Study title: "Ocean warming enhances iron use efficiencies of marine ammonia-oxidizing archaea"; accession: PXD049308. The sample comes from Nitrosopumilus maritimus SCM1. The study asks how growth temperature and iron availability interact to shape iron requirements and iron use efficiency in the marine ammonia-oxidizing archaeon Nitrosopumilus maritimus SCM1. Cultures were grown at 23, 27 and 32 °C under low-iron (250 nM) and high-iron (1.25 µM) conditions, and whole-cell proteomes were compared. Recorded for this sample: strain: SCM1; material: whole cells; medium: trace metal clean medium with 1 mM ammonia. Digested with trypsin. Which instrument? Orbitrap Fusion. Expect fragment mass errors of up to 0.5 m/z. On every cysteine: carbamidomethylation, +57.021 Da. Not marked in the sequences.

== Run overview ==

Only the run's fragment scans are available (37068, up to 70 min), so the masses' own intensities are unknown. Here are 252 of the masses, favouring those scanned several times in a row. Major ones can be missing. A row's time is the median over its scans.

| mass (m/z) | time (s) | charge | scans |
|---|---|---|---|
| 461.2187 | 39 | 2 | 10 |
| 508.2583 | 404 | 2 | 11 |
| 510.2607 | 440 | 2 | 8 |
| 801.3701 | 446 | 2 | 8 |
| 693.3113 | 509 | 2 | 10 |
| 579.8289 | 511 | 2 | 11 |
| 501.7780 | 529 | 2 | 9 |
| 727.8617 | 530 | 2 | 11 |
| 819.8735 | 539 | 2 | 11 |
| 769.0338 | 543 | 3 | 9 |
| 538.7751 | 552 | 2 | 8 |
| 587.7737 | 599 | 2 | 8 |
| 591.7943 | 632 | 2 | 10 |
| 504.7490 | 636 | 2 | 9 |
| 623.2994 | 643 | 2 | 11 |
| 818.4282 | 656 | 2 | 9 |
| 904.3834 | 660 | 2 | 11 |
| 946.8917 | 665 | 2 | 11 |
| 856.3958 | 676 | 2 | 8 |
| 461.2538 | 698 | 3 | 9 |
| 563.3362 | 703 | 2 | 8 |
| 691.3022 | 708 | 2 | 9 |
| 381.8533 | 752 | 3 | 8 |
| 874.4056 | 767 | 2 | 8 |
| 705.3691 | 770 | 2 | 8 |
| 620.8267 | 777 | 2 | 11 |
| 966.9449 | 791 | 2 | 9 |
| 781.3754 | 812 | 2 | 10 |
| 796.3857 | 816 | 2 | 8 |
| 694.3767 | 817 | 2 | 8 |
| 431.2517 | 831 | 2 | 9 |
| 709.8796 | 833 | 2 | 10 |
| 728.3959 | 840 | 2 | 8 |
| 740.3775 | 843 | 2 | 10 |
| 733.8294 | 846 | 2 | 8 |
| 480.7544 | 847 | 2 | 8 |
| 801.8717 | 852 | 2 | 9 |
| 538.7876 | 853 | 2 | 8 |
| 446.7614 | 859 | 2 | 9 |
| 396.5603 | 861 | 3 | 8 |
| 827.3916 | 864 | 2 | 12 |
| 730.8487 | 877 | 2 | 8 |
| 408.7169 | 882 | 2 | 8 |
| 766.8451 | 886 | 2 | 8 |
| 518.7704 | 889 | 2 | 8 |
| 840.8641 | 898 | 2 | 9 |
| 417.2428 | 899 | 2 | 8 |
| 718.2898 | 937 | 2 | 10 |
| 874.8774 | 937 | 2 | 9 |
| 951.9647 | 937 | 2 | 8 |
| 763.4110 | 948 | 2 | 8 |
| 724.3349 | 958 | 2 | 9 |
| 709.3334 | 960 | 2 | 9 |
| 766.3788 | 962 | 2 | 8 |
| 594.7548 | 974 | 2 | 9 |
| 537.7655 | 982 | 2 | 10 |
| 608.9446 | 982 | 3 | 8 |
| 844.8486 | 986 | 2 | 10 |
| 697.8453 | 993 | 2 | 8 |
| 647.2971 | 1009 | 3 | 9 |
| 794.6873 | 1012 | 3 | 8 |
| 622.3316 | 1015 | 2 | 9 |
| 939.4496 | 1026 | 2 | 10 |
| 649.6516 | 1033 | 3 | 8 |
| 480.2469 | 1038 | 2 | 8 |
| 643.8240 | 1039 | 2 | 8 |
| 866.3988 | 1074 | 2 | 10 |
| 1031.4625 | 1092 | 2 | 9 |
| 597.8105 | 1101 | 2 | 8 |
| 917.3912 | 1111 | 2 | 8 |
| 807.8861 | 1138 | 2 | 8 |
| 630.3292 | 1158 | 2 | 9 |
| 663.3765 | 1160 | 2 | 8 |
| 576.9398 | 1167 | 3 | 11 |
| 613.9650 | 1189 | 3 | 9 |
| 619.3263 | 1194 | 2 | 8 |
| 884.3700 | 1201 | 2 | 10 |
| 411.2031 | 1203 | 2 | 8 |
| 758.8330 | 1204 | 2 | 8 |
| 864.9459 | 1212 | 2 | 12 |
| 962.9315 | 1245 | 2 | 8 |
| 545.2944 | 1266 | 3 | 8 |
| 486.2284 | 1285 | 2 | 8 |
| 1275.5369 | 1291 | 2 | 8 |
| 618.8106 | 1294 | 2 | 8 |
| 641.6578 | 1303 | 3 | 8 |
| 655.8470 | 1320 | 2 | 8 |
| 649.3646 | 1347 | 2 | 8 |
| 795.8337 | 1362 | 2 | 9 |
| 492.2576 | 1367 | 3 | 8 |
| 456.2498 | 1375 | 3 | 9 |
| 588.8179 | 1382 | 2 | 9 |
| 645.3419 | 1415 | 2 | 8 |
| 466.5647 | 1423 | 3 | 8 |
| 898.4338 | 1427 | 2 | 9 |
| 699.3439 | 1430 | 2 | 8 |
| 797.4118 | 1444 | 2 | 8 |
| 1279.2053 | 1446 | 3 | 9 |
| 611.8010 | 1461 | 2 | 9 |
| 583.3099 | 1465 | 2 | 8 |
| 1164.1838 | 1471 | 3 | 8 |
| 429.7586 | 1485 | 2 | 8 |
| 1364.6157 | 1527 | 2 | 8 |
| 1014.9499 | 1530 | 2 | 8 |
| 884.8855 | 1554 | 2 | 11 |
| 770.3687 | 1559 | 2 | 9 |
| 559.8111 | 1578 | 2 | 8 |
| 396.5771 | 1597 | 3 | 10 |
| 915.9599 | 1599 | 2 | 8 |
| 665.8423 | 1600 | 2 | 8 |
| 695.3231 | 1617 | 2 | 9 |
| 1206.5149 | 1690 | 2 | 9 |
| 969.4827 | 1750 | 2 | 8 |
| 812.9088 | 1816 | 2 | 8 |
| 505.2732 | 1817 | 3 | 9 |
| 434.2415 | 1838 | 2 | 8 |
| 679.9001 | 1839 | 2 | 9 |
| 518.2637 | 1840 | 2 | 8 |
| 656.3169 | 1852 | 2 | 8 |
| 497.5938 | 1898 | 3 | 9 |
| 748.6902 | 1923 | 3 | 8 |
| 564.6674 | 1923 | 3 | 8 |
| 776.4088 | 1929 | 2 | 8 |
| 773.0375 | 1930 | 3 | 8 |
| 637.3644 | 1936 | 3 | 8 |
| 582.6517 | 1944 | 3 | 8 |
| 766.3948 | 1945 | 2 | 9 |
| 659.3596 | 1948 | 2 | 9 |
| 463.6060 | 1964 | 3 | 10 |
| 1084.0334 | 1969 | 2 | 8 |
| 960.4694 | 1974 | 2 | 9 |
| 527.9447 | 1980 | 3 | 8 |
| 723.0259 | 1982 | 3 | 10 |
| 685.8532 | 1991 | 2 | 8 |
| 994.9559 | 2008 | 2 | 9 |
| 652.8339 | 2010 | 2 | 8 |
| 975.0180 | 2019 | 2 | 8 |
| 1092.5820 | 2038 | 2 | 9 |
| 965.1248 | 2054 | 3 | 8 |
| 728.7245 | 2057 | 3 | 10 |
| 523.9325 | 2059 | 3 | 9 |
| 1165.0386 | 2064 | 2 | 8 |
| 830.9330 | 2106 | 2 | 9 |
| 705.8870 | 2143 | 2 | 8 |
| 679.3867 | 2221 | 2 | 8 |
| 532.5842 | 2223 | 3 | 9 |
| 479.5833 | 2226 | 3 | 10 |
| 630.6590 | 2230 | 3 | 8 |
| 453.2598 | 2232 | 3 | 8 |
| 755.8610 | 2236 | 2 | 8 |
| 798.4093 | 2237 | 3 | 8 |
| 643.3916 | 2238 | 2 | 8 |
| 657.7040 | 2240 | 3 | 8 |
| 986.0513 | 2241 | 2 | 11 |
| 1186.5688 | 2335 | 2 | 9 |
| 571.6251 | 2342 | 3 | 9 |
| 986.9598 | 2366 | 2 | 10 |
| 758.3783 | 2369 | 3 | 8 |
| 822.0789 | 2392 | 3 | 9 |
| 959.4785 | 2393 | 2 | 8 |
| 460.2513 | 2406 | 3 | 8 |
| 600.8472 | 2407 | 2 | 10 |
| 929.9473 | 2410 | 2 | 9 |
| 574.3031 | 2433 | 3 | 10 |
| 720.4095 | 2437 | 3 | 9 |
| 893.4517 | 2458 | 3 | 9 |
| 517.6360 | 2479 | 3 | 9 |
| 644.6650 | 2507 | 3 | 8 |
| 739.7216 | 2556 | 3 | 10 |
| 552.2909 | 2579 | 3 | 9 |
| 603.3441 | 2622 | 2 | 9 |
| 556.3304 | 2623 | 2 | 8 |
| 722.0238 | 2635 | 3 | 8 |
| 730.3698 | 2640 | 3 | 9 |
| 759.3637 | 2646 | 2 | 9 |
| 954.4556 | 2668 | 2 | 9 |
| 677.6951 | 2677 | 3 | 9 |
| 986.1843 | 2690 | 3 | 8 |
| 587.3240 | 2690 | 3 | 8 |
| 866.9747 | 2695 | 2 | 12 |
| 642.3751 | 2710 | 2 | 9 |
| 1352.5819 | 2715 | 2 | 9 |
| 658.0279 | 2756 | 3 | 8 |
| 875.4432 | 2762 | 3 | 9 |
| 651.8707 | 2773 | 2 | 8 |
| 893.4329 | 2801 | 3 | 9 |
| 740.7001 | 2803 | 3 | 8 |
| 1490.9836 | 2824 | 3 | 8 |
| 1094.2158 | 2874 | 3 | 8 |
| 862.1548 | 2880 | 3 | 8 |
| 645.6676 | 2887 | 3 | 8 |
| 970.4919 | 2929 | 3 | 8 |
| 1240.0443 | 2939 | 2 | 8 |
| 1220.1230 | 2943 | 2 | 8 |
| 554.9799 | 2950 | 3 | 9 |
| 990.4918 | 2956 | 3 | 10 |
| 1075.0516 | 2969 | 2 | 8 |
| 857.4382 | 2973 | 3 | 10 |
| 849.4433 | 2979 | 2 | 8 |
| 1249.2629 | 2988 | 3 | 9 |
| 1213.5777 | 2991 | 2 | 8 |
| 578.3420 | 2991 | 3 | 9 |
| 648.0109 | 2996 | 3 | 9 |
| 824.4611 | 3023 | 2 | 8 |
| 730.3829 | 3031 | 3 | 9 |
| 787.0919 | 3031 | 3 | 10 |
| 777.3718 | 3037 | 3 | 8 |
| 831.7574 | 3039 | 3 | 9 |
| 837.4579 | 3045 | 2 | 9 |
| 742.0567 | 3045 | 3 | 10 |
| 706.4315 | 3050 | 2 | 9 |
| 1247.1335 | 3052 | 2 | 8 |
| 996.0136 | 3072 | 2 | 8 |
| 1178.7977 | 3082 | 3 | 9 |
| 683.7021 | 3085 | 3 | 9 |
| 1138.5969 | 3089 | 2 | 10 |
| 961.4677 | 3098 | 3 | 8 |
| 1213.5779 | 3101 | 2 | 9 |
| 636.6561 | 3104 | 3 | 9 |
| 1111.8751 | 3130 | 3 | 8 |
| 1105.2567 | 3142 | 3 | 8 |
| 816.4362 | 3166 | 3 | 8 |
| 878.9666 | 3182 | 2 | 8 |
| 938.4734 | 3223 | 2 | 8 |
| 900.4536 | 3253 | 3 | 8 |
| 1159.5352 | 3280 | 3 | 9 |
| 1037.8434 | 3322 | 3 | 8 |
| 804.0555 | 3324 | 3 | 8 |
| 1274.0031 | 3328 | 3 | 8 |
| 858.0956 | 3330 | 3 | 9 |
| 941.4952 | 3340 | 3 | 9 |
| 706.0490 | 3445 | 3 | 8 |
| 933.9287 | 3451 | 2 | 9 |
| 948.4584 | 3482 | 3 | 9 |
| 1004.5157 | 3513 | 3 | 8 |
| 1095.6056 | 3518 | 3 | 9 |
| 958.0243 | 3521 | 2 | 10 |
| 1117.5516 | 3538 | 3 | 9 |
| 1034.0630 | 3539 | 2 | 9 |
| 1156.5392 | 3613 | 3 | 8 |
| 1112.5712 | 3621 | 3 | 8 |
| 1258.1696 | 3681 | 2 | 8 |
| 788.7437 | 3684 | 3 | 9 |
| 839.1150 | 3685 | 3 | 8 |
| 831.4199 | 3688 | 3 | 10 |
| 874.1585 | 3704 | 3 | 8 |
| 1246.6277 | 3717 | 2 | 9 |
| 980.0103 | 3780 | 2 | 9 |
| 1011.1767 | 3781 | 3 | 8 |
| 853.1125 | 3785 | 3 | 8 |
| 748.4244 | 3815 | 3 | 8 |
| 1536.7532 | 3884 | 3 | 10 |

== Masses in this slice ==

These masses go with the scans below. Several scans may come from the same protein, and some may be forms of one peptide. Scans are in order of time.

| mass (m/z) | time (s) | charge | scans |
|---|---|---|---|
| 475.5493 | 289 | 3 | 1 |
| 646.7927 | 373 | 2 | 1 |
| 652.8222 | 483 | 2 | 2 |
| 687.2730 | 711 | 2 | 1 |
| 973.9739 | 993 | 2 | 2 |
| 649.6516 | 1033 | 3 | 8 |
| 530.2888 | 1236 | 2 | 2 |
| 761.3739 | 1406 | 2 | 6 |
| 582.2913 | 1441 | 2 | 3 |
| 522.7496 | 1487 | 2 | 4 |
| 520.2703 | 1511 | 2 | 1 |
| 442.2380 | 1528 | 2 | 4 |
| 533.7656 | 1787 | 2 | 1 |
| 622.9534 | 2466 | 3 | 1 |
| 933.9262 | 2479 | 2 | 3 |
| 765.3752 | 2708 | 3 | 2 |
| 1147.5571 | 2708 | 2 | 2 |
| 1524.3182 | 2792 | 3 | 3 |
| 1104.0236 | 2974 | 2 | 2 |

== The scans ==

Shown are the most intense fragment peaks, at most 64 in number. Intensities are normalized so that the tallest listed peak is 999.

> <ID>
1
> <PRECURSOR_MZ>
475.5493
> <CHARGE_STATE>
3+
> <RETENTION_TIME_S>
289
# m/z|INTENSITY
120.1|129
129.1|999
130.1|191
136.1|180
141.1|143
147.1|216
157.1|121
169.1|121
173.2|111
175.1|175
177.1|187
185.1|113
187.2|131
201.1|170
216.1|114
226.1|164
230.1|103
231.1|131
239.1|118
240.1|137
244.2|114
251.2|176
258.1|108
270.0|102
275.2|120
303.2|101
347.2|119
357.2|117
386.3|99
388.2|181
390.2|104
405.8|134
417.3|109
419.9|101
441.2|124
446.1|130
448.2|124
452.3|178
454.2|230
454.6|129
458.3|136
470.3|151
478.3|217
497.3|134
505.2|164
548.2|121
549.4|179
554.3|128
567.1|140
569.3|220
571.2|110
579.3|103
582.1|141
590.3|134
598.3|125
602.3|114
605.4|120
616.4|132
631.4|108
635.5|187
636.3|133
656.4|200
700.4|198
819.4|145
Ions assigned:
m/z 120.1: F immonium
m/z 129.1: y1-H2O
m/z 147.1: y1
m/z 187.2: b2-H2O
m/z 452.3: b4-H2O
m/z 454.2: y3
m/z 470.3: b4
m/z 478.3: y8²⁺
m/z 569.3: y4
m/z 700.4: b6
Candidates, best first: {"GFKHETGVDCM(ox)K": "fairly confident"}

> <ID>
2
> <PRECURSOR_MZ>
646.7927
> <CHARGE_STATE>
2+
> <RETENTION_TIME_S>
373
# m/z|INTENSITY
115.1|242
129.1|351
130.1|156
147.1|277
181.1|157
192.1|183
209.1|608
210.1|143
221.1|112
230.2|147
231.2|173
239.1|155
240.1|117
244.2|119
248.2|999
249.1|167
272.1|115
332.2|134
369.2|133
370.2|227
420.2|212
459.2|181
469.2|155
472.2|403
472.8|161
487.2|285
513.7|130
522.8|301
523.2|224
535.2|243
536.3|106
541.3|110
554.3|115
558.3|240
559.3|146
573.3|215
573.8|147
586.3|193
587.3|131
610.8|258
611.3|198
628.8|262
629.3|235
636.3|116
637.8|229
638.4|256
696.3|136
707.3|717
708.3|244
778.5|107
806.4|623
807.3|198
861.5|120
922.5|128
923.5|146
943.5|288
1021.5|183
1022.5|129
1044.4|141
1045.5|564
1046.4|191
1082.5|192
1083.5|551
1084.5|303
Ions assigned:
m/z 129.1: y1-H2O
m/z 147.1: y1
m/z 221.1: a2
m/z 230.2: y2-H2O
m/z 231.2: y2-NH3 or b2-H2O
m/z 248.2: y2
m/z 249.1: b2
m/z 332.2: b3-H2O
m/z 420.2: y4
m/z 459.2: a4
m/z 469.2: b4-H2O
m/z 472.2: y9²⁺
m/z 487.2: b4
m/z 522.8: y10²⁺
m/z 535.2: y5
m/z 536.3: y5 isotope
m/z 558.3: a5
m/z 573.3: y11²⁺
m/z 586.3: b5
m/z 637.8: p-H2O²⁺
m/z 707.3: y7
m/z 708.3: y7 isotope
m/z 806.4: y8
m/z 807.3: y8 isotope
m/z 943.5: y9
m/z 1044.4: y10
m/z 1045.5: b10
m/z 1046.4: b10 isotope
Candidates, best first: {"FTTHVGDDGDTK": "confident"}

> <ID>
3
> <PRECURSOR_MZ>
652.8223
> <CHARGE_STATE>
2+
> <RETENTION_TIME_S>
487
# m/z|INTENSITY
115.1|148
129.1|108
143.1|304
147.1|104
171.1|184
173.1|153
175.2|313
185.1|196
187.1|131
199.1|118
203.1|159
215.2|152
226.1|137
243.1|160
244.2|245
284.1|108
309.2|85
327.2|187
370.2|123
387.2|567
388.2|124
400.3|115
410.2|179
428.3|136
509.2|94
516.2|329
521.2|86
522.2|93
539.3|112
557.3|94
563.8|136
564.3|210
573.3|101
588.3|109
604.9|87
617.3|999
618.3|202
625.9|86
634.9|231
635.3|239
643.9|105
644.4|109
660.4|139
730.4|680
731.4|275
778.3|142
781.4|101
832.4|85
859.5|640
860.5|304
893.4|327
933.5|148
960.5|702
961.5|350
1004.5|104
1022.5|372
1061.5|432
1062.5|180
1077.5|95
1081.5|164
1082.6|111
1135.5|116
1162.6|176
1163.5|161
Ions assigned:
m/z 115.1: a2
m/z 143.1: b2
m/z 175.2: y1
m/z 226.1: b3-H2O
m/z 244.2: b3
m/z 327.2: b4-H2O
m/z 370.2: y3-NH3
m/z 387.2: y3
m/z 388.2: y3 isotope
m/z 428.3: b5-H2O
m/z 516.2: y4
m/z 557.3: b6-H2O
m/z 617.3: y5
m/z 618.3: y5 isotope
m/z 643.9: p-H2O²⁺
m/z 660.4: a7
m/z 730.4: y6
m/z 731.4: y6 isotope
m/z 859.5: y7
m/z 860.5: y7 isotope
m/z 960.5: y8
m/z 961.5: y8 isotope
m/z 1061.5: y9
m/z 1062.5: y9 isotope
m/z 1162.6: y10
m/z 1163.5: y10 isotope
Candidates, best first: {"AATTTEITEPDR": "confident"}

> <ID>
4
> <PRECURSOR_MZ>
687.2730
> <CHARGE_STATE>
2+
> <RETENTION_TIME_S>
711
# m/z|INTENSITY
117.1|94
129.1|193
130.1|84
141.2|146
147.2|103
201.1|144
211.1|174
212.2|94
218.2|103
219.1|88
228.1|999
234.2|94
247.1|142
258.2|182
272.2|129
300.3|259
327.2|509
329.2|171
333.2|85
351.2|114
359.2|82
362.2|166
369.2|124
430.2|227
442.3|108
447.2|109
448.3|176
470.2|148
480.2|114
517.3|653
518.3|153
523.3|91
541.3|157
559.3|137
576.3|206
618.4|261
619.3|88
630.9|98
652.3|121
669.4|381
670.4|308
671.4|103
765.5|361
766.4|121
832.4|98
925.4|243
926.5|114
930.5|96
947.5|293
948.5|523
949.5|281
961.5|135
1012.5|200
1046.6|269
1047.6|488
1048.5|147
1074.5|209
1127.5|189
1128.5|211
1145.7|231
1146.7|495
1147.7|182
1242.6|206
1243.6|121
Ions assigned:
m/z 129.1: y1-H2O
m/z 147.2: y1
m/z 218.2: y2
m/z 247.1: b2
m/z 333.2: y3
m/z 362.2: b3
m/z 517.3: y5
m/z 518.3: y5 isotope
m/z 618.4: y6
m/z 619.3: y6 isotope
m/z 765.5: y7
m/z 766.4: y7 isotope
m/z 925.4: y8
m/z 926.5: y8 isotope
m/z 1012.5: y9
m/z 1127.5: y10
m/z 1242.6: y11
m/z 1243.6: y11 isotope
Candidates, best first: {"MDDSCFTPSDAK": "confident"}

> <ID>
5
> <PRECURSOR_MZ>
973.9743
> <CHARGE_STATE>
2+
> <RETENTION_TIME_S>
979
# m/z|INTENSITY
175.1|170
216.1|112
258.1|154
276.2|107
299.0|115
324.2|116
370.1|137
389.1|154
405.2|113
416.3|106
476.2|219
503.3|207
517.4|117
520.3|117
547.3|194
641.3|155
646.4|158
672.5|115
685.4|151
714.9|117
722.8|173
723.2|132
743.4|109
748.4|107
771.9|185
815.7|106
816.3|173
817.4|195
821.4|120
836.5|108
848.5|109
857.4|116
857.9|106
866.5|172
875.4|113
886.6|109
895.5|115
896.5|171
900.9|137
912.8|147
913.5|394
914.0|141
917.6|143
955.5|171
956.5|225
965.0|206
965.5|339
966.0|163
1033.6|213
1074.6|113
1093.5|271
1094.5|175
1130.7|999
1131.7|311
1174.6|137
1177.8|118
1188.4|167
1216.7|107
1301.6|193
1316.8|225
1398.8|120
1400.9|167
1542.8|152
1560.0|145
Ions assigned:
m/z 216.1: b2
m/z 258.1: y2-H2O
m/z 276.2: y2
m/z 370.1: b4-H2O
m/z 405.2: y3
m/z 476.2: y4
m/z 503.3: b5
m/z 517.4: y9²⁺ or b9-H2O²⁺
m/z 547.3: y5
m/z 646.4: y6
m/z 722.8: y12²⁺
m/z 817.4: b7
m/z 836.5: b15²⁺
m/z 866.5: y15²⁺
m/z 896.5: y8
m/z 900.9: b16²⁺
m/z 965.0: p-H2O²⁺
m/z 1033.6: y9
m/z 1130.7: y10
m/z 1131.7: y10 isotope
m/z 1188.4: b10
m/z 1301.6: b11
m/z 1542.8: b14
Candidates, best first: {"NTTADQWPHHLVAAEEK": "confident"}

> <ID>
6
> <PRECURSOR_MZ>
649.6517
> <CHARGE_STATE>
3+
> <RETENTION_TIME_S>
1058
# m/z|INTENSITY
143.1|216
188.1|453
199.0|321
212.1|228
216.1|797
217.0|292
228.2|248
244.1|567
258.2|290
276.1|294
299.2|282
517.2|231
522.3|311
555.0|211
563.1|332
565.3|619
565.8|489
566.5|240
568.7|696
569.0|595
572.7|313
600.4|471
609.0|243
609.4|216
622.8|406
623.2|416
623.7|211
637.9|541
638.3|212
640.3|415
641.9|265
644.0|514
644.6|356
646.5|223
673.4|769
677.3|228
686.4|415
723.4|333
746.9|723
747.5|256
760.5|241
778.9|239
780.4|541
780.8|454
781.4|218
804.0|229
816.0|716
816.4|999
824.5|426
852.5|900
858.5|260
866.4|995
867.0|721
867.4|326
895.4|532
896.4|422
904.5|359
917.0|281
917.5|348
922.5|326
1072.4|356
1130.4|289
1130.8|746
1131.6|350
The same neutral mass as scan 5, at another charge. The peaks in common include scan 5's b2, y2, y6, y10 and y15²⁺.
Ions assigned:
m/z 188.1: a2
m/z 216.1: b2
m/z 258.2: y2-H2O
m/z 276.1: y2
m/z 299.2: b3-H2O
m/z 517.2: y9²⁺ or b9-H2O²⁺
m/z 565.8: y10²⁺
m/z 644.0: p-H2O³⁺
m/z 646.5: y6
m/z 780.4: y13²⁺
m/z 816.0: y14²⁺
m/z 866.4: y15²⁺
m/z 917.0: y16²⁺
m/z 1130.8: y10
m/z 1131.6: y10 isotope
Candidates, best first: {"NTTADQWPHHLVAAEEK": "confident"}

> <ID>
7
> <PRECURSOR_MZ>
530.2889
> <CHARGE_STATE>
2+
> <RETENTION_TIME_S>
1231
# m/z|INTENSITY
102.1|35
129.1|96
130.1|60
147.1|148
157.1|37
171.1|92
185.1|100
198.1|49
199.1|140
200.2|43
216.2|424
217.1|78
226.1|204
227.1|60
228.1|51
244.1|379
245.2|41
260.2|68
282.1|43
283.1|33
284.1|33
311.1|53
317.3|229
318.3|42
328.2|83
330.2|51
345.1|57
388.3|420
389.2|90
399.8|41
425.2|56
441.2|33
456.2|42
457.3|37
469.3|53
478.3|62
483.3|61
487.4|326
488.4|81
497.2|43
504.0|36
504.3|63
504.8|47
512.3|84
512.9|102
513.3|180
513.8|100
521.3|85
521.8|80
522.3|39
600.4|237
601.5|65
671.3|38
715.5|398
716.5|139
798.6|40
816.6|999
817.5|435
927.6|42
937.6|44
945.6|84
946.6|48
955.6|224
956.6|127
Ions assigned:
m/z 129.1: y1-H2O
m/z 147.1: y1
m/z 216.2: a2
m/z 226.1: b2-H2O
m/z 244.1: b2
m/z 260.2: y2
m/z 317.3: y3
m/z 328.2: b3-NH3
m/z 345.1: b3
m/z 388.3: y4
m/z 389.2: y4 isotope
m/z 469.3: y5-H2O
m/z 487.4: y5
m/z 488.4: y5 isotope
m/z 521.3: p-H2O²⁺
m/z 600.4: y6
m/z 601.5: y6 isotope
m/z 715.5: y7
m/z 716.5: y7 isotope
m/z 798.6: y8-H2O
m/z 816.6: y8
m/z 817.5: y8 isotope
m/z 927.6: y9-H2O
m/z 945.6: y9
m/z 946.6: y9 isotope
Candidates, best first: {"NETDLVAGLK": "confident"}

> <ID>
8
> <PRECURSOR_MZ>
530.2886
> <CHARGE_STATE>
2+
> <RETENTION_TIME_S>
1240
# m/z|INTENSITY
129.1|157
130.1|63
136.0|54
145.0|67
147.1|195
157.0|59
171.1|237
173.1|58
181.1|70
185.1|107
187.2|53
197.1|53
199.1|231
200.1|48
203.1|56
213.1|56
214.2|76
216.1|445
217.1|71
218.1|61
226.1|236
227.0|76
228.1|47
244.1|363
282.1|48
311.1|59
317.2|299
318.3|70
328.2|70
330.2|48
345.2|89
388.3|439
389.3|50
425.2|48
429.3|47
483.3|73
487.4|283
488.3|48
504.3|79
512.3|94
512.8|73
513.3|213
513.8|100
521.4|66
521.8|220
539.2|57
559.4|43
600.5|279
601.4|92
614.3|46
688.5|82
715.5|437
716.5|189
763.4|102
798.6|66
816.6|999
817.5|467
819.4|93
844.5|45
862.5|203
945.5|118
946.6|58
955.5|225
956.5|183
Same precursor as scan 7 and at about the same time. Recurring here: that scan's y1, y3, y4, y5, y6, y7, y8 and y9.
Ions assigned:
m/z 129.1: y1-H2O
m/z 147.1: y1
m/z 216.1: a2
m/z 226.1: b2-H2O
m/z 244.1: b2
m/z 317.2: y3
m/z 328.2: b3-NH3
m/z 345.2: b3
m/z 388.3: y4
m/z 389.3: y4 isotope
m/z 487.4: y5
m/z 488.3: y5 isotope
m/z 521.4: p-H2O²⁺
m/z 600.5: y6
m/z 601.4: y6 isotope
m/z 715.5: y7
m/z 716.5: y7 isotope
m/z 798.6: y8-H2O
m/z 816.6: y8
m/z 817.5: y8 isotope
m/z 945.5: y9
m/z 946.6: y9 isotope
Candidates, best first: {"NETDLVAGLK": "confident"}

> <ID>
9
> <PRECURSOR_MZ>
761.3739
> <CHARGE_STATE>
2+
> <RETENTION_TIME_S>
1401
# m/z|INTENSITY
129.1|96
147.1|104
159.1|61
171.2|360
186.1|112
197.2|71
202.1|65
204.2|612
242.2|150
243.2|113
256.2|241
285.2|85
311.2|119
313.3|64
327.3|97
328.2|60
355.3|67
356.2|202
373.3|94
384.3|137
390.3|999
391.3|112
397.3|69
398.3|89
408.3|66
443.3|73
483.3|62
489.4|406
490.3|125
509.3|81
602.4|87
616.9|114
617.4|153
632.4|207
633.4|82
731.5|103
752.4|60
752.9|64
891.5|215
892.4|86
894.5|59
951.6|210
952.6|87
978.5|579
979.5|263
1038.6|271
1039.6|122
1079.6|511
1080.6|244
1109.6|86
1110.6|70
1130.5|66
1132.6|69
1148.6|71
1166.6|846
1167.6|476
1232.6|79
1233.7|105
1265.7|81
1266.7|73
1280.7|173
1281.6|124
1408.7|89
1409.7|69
Ions assigned:
m/z 129.1: y1-H2O
m/z 147.1: y1
m/z 159.1: W immonium
m/z 171.2: b2
m/z 186.1: y2-H2O
m/z 204.2: y2
m/z 242.2: b3
m/z 356.2: b4
m/z 390.3: y3
m/z 391.3: y3 isotope
m/z 443.3: b5
m/z 489.4: y4
m/z 490.3: y4 isotope
m/z 602.4: y5
m/z 752.4: p-H2O²⁺
m/z 891.5: y7
m/z 892.4: y7 isotope
m/z 978.5: y8
m/z 979.5: y8 isotope
m/z 1079.6: y9
m/z 1080.6: y9 isotope
m/z 1132.6: b11
m/z 1148.6: y10-H2O
m/z 1166.6: y10
m/z 1167.6: y10 isotope
m/z 1280.7: y11
m/z 1281.6: y11 isotope
m/z 1408.7: y13
m/z 1409.7: y13 isotope
Candidates, best first: {"LGANSTSECIVWGK": "confident"}

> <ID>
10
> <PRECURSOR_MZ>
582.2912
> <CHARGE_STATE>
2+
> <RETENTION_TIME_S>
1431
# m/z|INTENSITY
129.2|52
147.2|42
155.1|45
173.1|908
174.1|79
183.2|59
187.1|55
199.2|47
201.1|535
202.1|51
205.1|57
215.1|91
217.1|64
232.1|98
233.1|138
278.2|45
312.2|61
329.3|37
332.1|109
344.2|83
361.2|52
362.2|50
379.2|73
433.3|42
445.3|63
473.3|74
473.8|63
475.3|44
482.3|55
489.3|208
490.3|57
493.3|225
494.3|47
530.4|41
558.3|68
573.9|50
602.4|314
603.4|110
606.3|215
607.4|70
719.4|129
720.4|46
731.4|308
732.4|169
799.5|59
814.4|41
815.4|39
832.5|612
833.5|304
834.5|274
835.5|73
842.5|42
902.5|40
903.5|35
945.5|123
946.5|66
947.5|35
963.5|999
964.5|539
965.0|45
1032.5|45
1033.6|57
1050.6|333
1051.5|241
Ions assigned:
m/z 173.1: a2
m/z 183.2: b2-H2O
m/z 201.1: b2
m/z 215.1: y2-NH3
m/z 232.1: y2
m/z 332.1: b3
m/z 344.2: y3-NH3
m/z 361.2: y3
m/z 433.3: b4
m/z 482.3: y8²⁺
m/z 489.3: y4
m/z 490.3: y4 isotope
m/z 602.4: y5
m/z 603.4: y5 isotope
m/z 731.4: y6
m/z 732.4: y6 isotope
m/z 814.4: y7-H2O
m/z 832.5: y7
m/z 833.5: y7 isotope
m/z 945.5: y8-H2O
m/z 963.5: y8
m/z 964.5: y8 isotope
Candidates, best first: {"SIMTEIQEGR": "confident"}

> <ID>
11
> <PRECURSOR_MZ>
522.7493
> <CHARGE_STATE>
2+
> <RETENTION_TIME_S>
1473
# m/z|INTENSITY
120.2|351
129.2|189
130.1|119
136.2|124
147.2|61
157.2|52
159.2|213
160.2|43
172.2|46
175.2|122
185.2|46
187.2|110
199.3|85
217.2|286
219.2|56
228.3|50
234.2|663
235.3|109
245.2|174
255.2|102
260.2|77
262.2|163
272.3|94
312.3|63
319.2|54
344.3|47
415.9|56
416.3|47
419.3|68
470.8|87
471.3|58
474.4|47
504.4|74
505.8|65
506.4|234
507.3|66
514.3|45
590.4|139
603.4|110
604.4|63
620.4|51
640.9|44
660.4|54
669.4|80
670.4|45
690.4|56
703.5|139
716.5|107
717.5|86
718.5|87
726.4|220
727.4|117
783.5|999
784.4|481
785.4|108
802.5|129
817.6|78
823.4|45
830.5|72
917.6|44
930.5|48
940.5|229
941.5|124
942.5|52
Ions assigned:
m/z 120.2: F immonium
m/z 136.2: Y immonium
m/z 157.2: y1-H2O
m/z 175.2: y1
m/z 234.2: a2
m/z 245.2: b2-NH3
m/z 255.2: y2-NH3
m/z 262.2: b2
m/z 272.3: y2
m/z 319.2: b3
m/z 419.3: y3
m/z 506.4: y4
m/z 507.3: y4 isotope
m/z 669.4: y5
m/z 670.4: y5 isotope
m/z 726.4: y6
m/z 727.4: y6 isotope
m/z 783.5: y7
m/z 784.4: y7 isotope
m/z 930.5: y8
Candidates, best first: {"NFGGYSFPR": "confident"}

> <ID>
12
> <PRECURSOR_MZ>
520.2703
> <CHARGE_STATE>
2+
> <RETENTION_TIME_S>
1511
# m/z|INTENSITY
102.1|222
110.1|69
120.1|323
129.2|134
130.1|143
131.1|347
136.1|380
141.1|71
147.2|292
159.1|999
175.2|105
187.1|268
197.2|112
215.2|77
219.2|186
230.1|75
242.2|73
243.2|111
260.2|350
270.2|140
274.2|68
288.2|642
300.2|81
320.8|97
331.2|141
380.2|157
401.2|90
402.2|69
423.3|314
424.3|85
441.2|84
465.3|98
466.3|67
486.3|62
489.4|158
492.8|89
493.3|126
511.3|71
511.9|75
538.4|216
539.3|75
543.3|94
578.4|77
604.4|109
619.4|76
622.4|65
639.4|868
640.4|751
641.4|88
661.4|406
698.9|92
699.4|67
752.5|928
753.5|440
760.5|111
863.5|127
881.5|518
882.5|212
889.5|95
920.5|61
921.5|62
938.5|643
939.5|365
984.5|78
Ions assigned:
m/z 129.2: y1-H2O
m/z 130.1: y1-NH3
m/z 131.1: a2
m/z 136.1: Y immonium
m/z 141.1: b2-H2O
m/z 147.2: y1
m/z 159.1: b2
m/z 242.2: y2-H2O
m/z 243.2: y2-NH3
m/z 260.2: y2 or a3
m/z 270.2: b3-H2O
m/z 288.2: b3
m/z 401.2: b4
m/z 423.3: y3
m/z 424.3: y3 isotope
m/z 441.2: y7²⁺
m/z 511.3: p-H2O²⁺
m/z 538.4: y4
m/z 539.3: y4 isotope
m/z 622.4: y5-NH3
m/z 639.4: y5
m/z 752.5: y6
m/z 753.5: y6 isotope
m/z 863.5: y7-H2O
m/z 881.5: y7
m/z 882.5: y7 isotope
m/z 920.5: y8-H2O
m/z 921.5: y8-NH3
m/z 938.5: y8
m/z 939.5: y8 isotope
Candidates, best first: {"TGELTDYLK": "confident"}

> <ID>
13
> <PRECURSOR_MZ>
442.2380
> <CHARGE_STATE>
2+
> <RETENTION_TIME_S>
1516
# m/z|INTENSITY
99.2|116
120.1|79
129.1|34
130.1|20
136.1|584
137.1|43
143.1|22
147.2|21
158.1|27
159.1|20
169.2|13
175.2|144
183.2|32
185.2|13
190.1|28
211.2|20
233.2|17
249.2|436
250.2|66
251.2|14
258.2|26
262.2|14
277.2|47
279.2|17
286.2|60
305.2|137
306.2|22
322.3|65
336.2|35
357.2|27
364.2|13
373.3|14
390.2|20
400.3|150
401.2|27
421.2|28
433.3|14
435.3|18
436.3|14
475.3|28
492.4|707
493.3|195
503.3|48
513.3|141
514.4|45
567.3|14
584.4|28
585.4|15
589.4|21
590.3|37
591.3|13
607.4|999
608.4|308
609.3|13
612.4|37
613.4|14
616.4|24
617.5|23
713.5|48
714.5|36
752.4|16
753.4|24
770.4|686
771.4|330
Ions assigned:
m/z 120.1: F immonium
m/z 136.1: Y immonium
m/z 158.1: y1-NH3
m/z 175.2: y1
m/z 249.2: a2
m/z 277.2: b2
m/z 305.2: y2-NH3
m/z 322.3: y2
m/z 421.2: a4
m/z 435.3: y3
m/z 475.3: y4-NH3
m/z 492.4: y4
m/z 493.3: y4 isotope
m/z 589.4: y5-H2O
m/z 590.3: y5-NH3
m/z 591.3: y5-NH3 isotope
m/z 607.4: y5
m/z 608.4: y5 isotope
m/z 753.4: y6-NH3
m/z 770.4: y6
m/z 771.4: y6 isotope
Candidates, best first: {"IYDGIFR": "confident"}

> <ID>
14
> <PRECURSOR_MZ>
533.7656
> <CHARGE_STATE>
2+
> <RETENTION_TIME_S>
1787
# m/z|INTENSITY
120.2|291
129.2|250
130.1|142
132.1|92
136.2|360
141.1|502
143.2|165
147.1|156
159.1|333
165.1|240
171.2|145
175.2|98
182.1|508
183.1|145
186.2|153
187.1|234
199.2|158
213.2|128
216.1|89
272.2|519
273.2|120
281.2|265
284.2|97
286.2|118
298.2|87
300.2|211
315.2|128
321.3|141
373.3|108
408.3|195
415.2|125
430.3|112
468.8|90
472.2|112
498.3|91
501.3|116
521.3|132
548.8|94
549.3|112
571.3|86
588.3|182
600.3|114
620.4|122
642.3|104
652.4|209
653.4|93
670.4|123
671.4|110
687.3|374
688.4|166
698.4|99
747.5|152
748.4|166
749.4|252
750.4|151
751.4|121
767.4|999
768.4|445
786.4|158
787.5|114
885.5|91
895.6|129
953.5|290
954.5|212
Ions assigned:
m/z 129.2: y1-H2O
m/z 147.1: y1
m/z 159.1: W immonium
m/z 272.2: a2
m/z 300.2: b2
m/z 321.3: y3
m/z 408.3: y4
m/z 415.2: b3
m/z 521.3: y5
m/z 652.4: y6
m/z 653.4: y6 isotope
m/z 749.4: y7-H2O
m/z 767.4: y7
m/z 768.4: y7 isotope
m/z 953.5: y8
m/z 954.5: y8 isotope
Candidates, best first: {"LWDMLSSSK": "confident"}

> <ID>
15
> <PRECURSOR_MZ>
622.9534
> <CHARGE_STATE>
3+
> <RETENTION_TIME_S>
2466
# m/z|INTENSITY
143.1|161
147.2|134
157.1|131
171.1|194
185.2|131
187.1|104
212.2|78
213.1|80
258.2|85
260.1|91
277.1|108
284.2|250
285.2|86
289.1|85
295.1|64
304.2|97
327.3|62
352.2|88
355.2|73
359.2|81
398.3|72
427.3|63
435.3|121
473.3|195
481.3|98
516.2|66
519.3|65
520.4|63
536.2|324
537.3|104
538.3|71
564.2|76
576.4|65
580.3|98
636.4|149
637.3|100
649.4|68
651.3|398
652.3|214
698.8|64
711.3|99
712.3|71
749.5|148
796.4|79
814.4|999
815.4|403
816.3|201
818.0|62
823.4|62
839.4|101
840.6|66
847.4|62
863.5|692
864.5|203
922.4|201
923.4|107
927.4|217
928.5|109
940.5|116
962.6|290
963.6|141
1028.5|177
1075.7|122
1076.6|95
Ions assigned:
m/z 147.2: y1
m/z 157.1: b2
m/z 258.2: y2-NH3
m/z 304.2: b3
m/z 435.3: y3
m/z 519.3: y4-NH3
m/z 536.2: y4
m/z 537.3: y4 isotope
m/z 580.3: b5
m/z 651.3: y5
m/z 652.3: y5 isotope
m/z 711.3: b6
m/z 796.4: y6-H2O
m/z 814.4: y6
m/z 815.4: y6 isotope
m/z 839.4: b7
m/z 840.6: b7 isotope
m/z 922.4: b8-H2O
m/z 923.4: b8-H2O isotope
m/z 927.4: y7
m/z 928.5: y7 isotope
m/z 940.5: b8
m/z 1028.5: y8
Candidates, best first: {"VGFFEMQTLYDTCQK": "confident"}

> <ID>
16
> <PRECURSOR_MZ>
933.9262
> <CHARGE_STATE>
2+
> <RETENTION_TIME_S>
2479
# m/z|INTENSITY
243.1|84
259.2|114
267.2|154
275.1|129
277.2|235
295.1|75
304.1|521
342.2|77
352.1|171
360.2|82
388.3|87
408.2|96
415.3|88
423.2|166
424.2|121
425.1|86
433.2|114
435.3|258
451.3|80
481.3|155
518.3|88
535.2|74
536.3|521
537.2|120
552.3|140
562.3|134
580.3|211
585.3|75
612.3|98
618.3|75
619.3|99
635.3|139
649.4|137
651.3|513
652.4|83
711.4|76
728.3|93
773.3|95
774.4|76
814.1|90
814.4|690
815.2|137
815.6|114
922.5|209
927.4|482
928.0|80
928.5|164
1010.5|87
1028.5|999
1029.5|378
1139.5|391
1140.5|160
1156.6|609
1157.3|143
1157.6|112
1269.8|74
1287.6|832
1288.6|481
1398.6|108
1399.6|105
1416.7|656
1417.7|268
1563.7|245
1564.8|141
Same neutral mass as scan 15, at another charge and at about the same time. Recurring here: that scan's b5, b6, y3, y4, y5, y6, y7 and y8.
Ions assigned:
m/z 275.1: y2
m/z 304.1: b3
m/z 423.2: a4
m/z 433.2: b4-H2O
m/z 435.3: y3
m/z 451.3: b4
m/z 518.3: y4-H2O
m/z 536.3: y4
m/z 537.2: y4 isotope
m/z 552.3: a5
m/z 562.3: b5-H2O
m/z 580.3: b5
m/z 635.3: y10-H2O²⁺
m/z 651.3: y5
m/z 652.4: y5 isotope
m/z 711.4: b6
m/z 814.4: y6
m/z 815.2: y6 isotope
m/z 922.5: b8-H2O
m/z 927.4: y7
m/z 1010.5: y8-H2O
m/z 1028.5: y8
m/z 1029.5: y8 isotope
m/z 1139.5: y9-NH3
m/z 1140.5: y9-NH3 isotope
m/z 1156.6: y9
m/z 1269.8: y10-H2O
m/z 1287.6: y10
m/z 1288.6: y10 isotope
m/z 1398.6: y11-H2O
m/z 1416.7: y11
m/z 1417.7: y11 isotope
m/z 1563.7: y12
m/z 1564.8: y12 isotope
Candidates, best first: {"VGFFEMQTLYDTCQK": "confident"}

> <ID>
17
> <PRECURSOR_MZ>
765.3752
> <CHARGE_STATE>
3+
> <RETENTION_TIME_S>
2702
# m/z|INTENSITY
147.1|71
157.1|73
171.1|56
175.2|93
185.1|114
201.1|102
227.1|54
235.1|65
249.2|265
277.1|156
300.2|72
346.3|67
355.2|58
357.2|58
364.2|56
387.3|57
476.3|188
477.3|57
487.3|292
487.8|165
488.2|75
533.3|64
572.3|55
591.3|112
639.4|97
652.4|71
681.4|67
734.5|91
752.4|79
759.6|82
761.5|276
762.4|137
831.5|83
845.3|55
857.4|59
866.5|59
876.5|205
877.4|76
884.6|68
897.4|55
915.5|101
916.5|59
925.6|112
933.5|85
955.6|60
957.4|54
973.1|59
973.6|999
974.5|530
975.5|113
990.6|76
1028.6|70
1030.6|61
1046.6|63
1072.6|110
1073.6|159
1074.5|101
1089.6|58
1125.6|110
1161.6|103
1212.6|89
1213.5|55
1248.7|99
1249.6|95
Ions assigned:
m/z 157.1: y1-H2O
m/z 175.2: y1
m/z 249.2: a2
m/z 277.1: b2
m/z 346.3: b3-H2O
m/z 364.2: b3
m/z 476.3: y4
m/z 477.3: y4 isotope
m/z 487.3: y9²⁺
m/z 572.3: y11-H2O²⁺
m/z 591.3: y5
m/z 652.4: b12-H2O²⁺
m/z 759.6: p-H2O³⁺
m/z 761.5: y7
m/z 762.4: y7 isotope
m/z 876.5: y8
m/z 877.4: y8 isotope
m/z 915.5: b8-H2O
m/z 916.5: b8-H2O isotope
m/z 933.5: b8
m/z 973.6: y9
m/z 974.5: y9 isotope
m/z 1028.6: b9-H2O
m/z 1046.6: b9
m/z 1161.6: y11
m/z 1248.7: y12
m/z 1249.6: y12 isotope
Candidates, best first: {"LYSFSTYALSSTPDGLDMGLR": "confident"}

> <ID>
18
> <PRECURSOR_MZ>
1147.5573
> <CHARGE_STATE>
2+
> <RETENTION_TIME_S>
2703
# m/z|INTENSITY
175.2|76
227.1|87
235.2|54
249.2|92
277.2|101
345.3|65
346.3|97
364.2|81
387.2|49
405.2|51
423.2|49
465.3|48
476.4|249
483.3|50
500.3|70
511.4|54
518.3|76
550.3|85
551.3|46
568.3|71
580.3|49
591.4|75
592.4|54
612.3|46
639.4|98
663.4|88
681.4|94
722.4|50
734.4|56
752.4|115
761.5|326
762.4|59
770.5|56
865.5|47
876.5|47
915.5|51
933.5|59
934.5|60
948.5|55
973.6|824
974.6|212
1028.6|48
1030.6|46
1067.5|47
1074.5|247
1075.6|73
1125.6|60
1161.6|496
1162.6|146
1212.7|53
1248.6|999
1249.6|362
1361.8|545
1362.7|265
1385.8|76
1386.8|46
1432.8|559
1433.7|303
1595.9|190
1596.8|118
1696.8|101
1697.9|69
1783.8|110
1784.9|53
The same neutral mass as scan 17, at another charge and at about the same time. The peaks in common include that scan's y1, y4, y5, y7, y8, y9, y11 and y12.
Ions assigned:
m/z 175.2: y1
m/z 249.2: a2
m/z 277.2: b2
m/z 345.3: y3
m/z 346.3: b3-H2O
m/z 364.2: b3
m/z 476.4: y4
m/z 483.3: a4
m/z 511.4: b4
m/z 580.3: b5-H2O
m/z 591.4: y5
m/z 681.4: b6-H2O
m/z 761.5: y7
m/z 762.4: y7 isotope
m/z 876.5: y8
m/z 915.5: b8-H2O
m/z 933.5: b8
m/z 973.6: y9
m/z 974.6: y9 isotope
m/z 1028.6: b9-H2O
m/z 1074.5: y10
m/z 1075.6: y10 isotope
m/z 1161.6: y11
m/z 1162.6: y11 isotope
m/z 1248.6: y12
m/z 1249.6: y12 isotope
m/z 1361.8: y13
m/z 1362.7: y13 isotope
m/z 1432.8: y14
m/z 1433.7: y14 isotope
m/z 1595.9: y15
m/z 1596.8: y15 isotope
m/z 1696.8: y16
m/z 1697.9: y16 isotope
m/z 1783.8: y17
m/z 1784.9: y17 isotope
Candidates, best first: {"LYSFSTYALSSTPDGLDMGLR": "confident"}

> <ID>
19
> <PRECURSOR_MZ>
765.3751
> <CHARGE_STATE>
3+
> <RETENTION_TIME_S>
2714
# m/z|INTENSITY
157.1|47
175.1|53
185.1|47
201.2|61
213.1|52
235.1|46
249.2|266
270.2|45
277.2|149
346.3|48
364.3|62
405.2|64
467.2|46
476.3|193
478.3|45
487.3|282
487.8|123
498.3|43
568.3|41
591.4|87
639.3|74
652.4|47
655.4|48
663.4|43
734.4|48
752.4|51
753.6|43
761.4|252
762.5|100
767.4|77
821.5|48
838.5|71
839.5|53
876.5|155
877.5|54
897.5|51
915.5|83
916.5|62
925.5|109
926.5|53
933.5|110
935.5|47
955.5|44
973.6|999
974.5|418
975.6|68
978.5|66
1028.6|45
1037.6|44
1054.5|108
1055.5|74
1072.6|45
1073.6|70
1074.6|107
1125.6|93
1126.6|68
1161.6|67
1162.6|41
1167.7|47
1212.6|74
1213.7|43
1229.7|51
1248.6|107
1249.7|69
The same precursor as scan 17 and at about the same time. The peaks in common include that scan's y4, y5, y7, y8, y9, y9²⁺, y11 and y12.
Ions assigned:
m/z 175.1: y1
m/z 249.2: a2
m/z 277.2: b2
m/z 346.3: b3-H2O
m/z 364.3: b3
m/z 476.3: y4
m/z 487.3: y9²⁺
m/z 591.4: y5
m/z 652.4: b12-H2O²⁺
m/z 761.4: y7
m/z 762.5: y7 isotope
m/z 767.4: b14²⁺
m/z 876.5: y8
m/z 877.5: y8 isotope
m/z 915.5: b8-H2O
m/z 916.5: b8-H2O isotope
m/z 933.5: b8
m/z 955.5: y9-H2O
m/z 973.6: y9
m/z 974.5: y9 isotope
m/z 1028.6: b9-H2O
m/z 1074.6: y10
m/z 1161.6: y11
m/z 1162.6: y11 isotope
m/z 1248.6: y12
m/z 1249.7: y12 isotope
Candidates, best first: {"LYSFSTYALSSTPDGLDMGLR": "confident"}

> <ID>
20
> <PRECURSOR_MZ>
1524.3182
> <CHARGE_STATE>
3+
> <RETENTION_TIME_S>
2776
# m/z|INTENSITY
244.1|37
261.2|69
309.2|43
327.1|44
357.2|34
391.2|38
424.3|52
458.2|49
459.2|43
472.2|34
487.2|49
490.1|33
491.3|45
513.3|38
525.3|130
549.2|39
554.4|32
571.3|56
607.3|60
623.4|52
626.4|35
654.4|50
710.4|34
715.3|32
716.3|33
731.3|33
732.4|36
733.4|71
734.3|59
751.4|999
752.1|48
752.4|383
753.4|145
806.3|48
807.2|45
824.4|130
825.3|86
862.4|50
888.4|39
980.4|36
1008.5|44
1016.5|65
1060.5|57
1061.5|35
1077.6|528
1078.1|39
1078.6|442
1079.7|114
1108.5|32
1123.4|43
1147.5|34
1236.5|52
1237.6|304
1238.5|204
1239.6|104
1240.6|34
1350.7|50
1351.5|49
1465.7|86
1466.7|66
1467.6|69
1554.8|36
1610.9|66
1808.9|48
Ions assigned: nothing assigned
Candidates, best first: unidentified

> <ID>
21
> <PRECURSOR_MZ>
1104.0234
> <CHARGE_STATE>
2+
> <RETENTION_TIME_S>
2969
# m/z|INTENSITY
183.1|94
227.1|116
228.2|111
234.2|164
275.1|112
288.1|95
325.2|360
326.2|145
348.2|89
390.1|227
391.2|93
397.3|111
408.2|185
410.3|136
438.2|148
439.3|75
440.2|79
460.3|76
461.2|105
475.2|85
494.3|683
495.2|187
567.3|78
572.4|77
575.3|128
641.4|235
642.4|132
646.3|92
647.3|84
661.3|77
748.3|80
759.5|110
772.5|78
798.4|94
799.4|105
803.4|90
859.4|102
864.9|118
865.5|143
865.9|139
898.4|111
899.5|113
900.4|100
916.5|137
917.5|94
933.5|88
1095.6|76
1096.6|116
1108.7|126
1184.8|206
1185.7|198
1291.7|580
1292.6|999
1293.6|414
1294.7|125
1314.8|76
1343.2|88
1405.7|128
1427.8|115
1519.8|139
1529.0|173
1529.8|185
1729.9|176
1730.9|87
Ions assigned:
m/z 234.2: y2
m/z 275.1: b2-H2O
m/z 390.1: b3-H2O
m/z 397.3: y3
m/z 408.2: b3
m/z 461.2: b4-H2O
m/z 494.3: y4
m/z 495.2: y4 isotope
m/z 641.4: y5
m/z 646.3: y10²⁺
m/z 661.3: a6
m/z 803.4: b7
m/z 864.9: y14²⁺
m/z 898.4: b8-H2O
m/z 899.5: b8-NH3
m/z 916.5: b8
m/z 917.5: b8 isotope
m/z 1291.7: y10
Candidates, best first: {"EYDAPLNLPFDQYFPYSK": "confident"}

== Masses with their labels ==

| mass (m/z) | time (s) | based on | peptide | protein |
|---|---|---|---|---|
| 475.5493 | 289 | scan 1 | GFKHETGVDCM(ox)K | succinate dehydrogenase (A9A326) |
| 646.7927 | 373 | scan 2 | FTTHVGDDGDTK | Fibronectin type III domain protein (A9A3K4) |
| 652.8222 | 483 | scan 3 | AATTTEITEPDR | Fibronectin type III domain protein (A9A3K4) |
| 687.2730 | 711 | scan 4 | MDDSCFTPSDAK | Fibronectin type III domain protein (A9A3K4) |
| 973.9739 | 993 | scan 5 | NTTADQWPHHLVAAEEK | succinate dehydrogenase (A9A326) |
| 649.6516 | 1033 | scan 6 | NTTADQWPHHLVAAEEK | succinate dehydrogenase (A9A326) |
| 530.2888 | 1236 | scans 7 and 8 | NETDLVAGLK | succinate dehydrogenase (A9A326) |
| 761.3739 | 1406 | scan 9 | LGANSTSECIVWGK | succinate dehydrogenase (A9A326) |
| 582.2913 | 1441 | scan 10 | SIMTEIQEGR | succinate dehydrogenase (A9A326) |
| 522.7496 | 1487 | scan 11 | NFGGYSFPR | succinate dehydrogenase (A9A326) |
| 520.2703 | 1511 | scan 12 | TGELTDYLK | Rieske (2Fe-2S) domain protein (A9A2F0) |
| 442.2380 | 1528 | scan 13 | IYDGIFR | succinate dehydrogenase (A9A326) |
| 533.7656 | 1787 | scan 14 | LWDMLSSSK | Fibronectin type III domain protein (A9A3K4) |
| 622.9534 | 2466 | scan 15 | VGFFEMQTLYDTCQK | succinate dehydrogenase (A9A326) |
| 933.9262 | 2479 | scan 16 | VGFFEMQTLYDTCQK | succinate dehydrogenase (A9A326) |
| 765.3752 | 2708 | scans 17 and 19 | LYSFSTYALSSTPDGLDMGLR | succinate dehydrogenase (A9A326) |
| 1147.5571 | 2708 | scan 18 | LYSFSTYALSSTPDGLDMGLR | succinate dehydrogenase (A9A326) |
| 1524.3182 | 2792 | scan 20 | unknown | - |
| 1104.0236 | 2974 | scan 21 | EYDAPLNLPFDQYFPYSK | Fibronectin type III domain protein (A9A3K4) |

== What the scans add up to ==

- Scans 1, 5, 6, 7, 8, 9, 10, 11, 13, 15, 16, 17, 18 and 19: 9 peptides of succinate dehydrogenase (Nmar_0258, A9A326). These scans cover residues 119-127, 135-149, 202-222, 286-307, 385-398, 411-427, 429-435 and 462-471 of its 570 residues.
- Scans 2, 3, 4, 14 and 21: 5 peptides of Fibronectin type III domain protein (Nmar_1040, A9A3K4). These scans cover residues 225-236, 359-388, 436-444 and 569-580 of its 771 residues.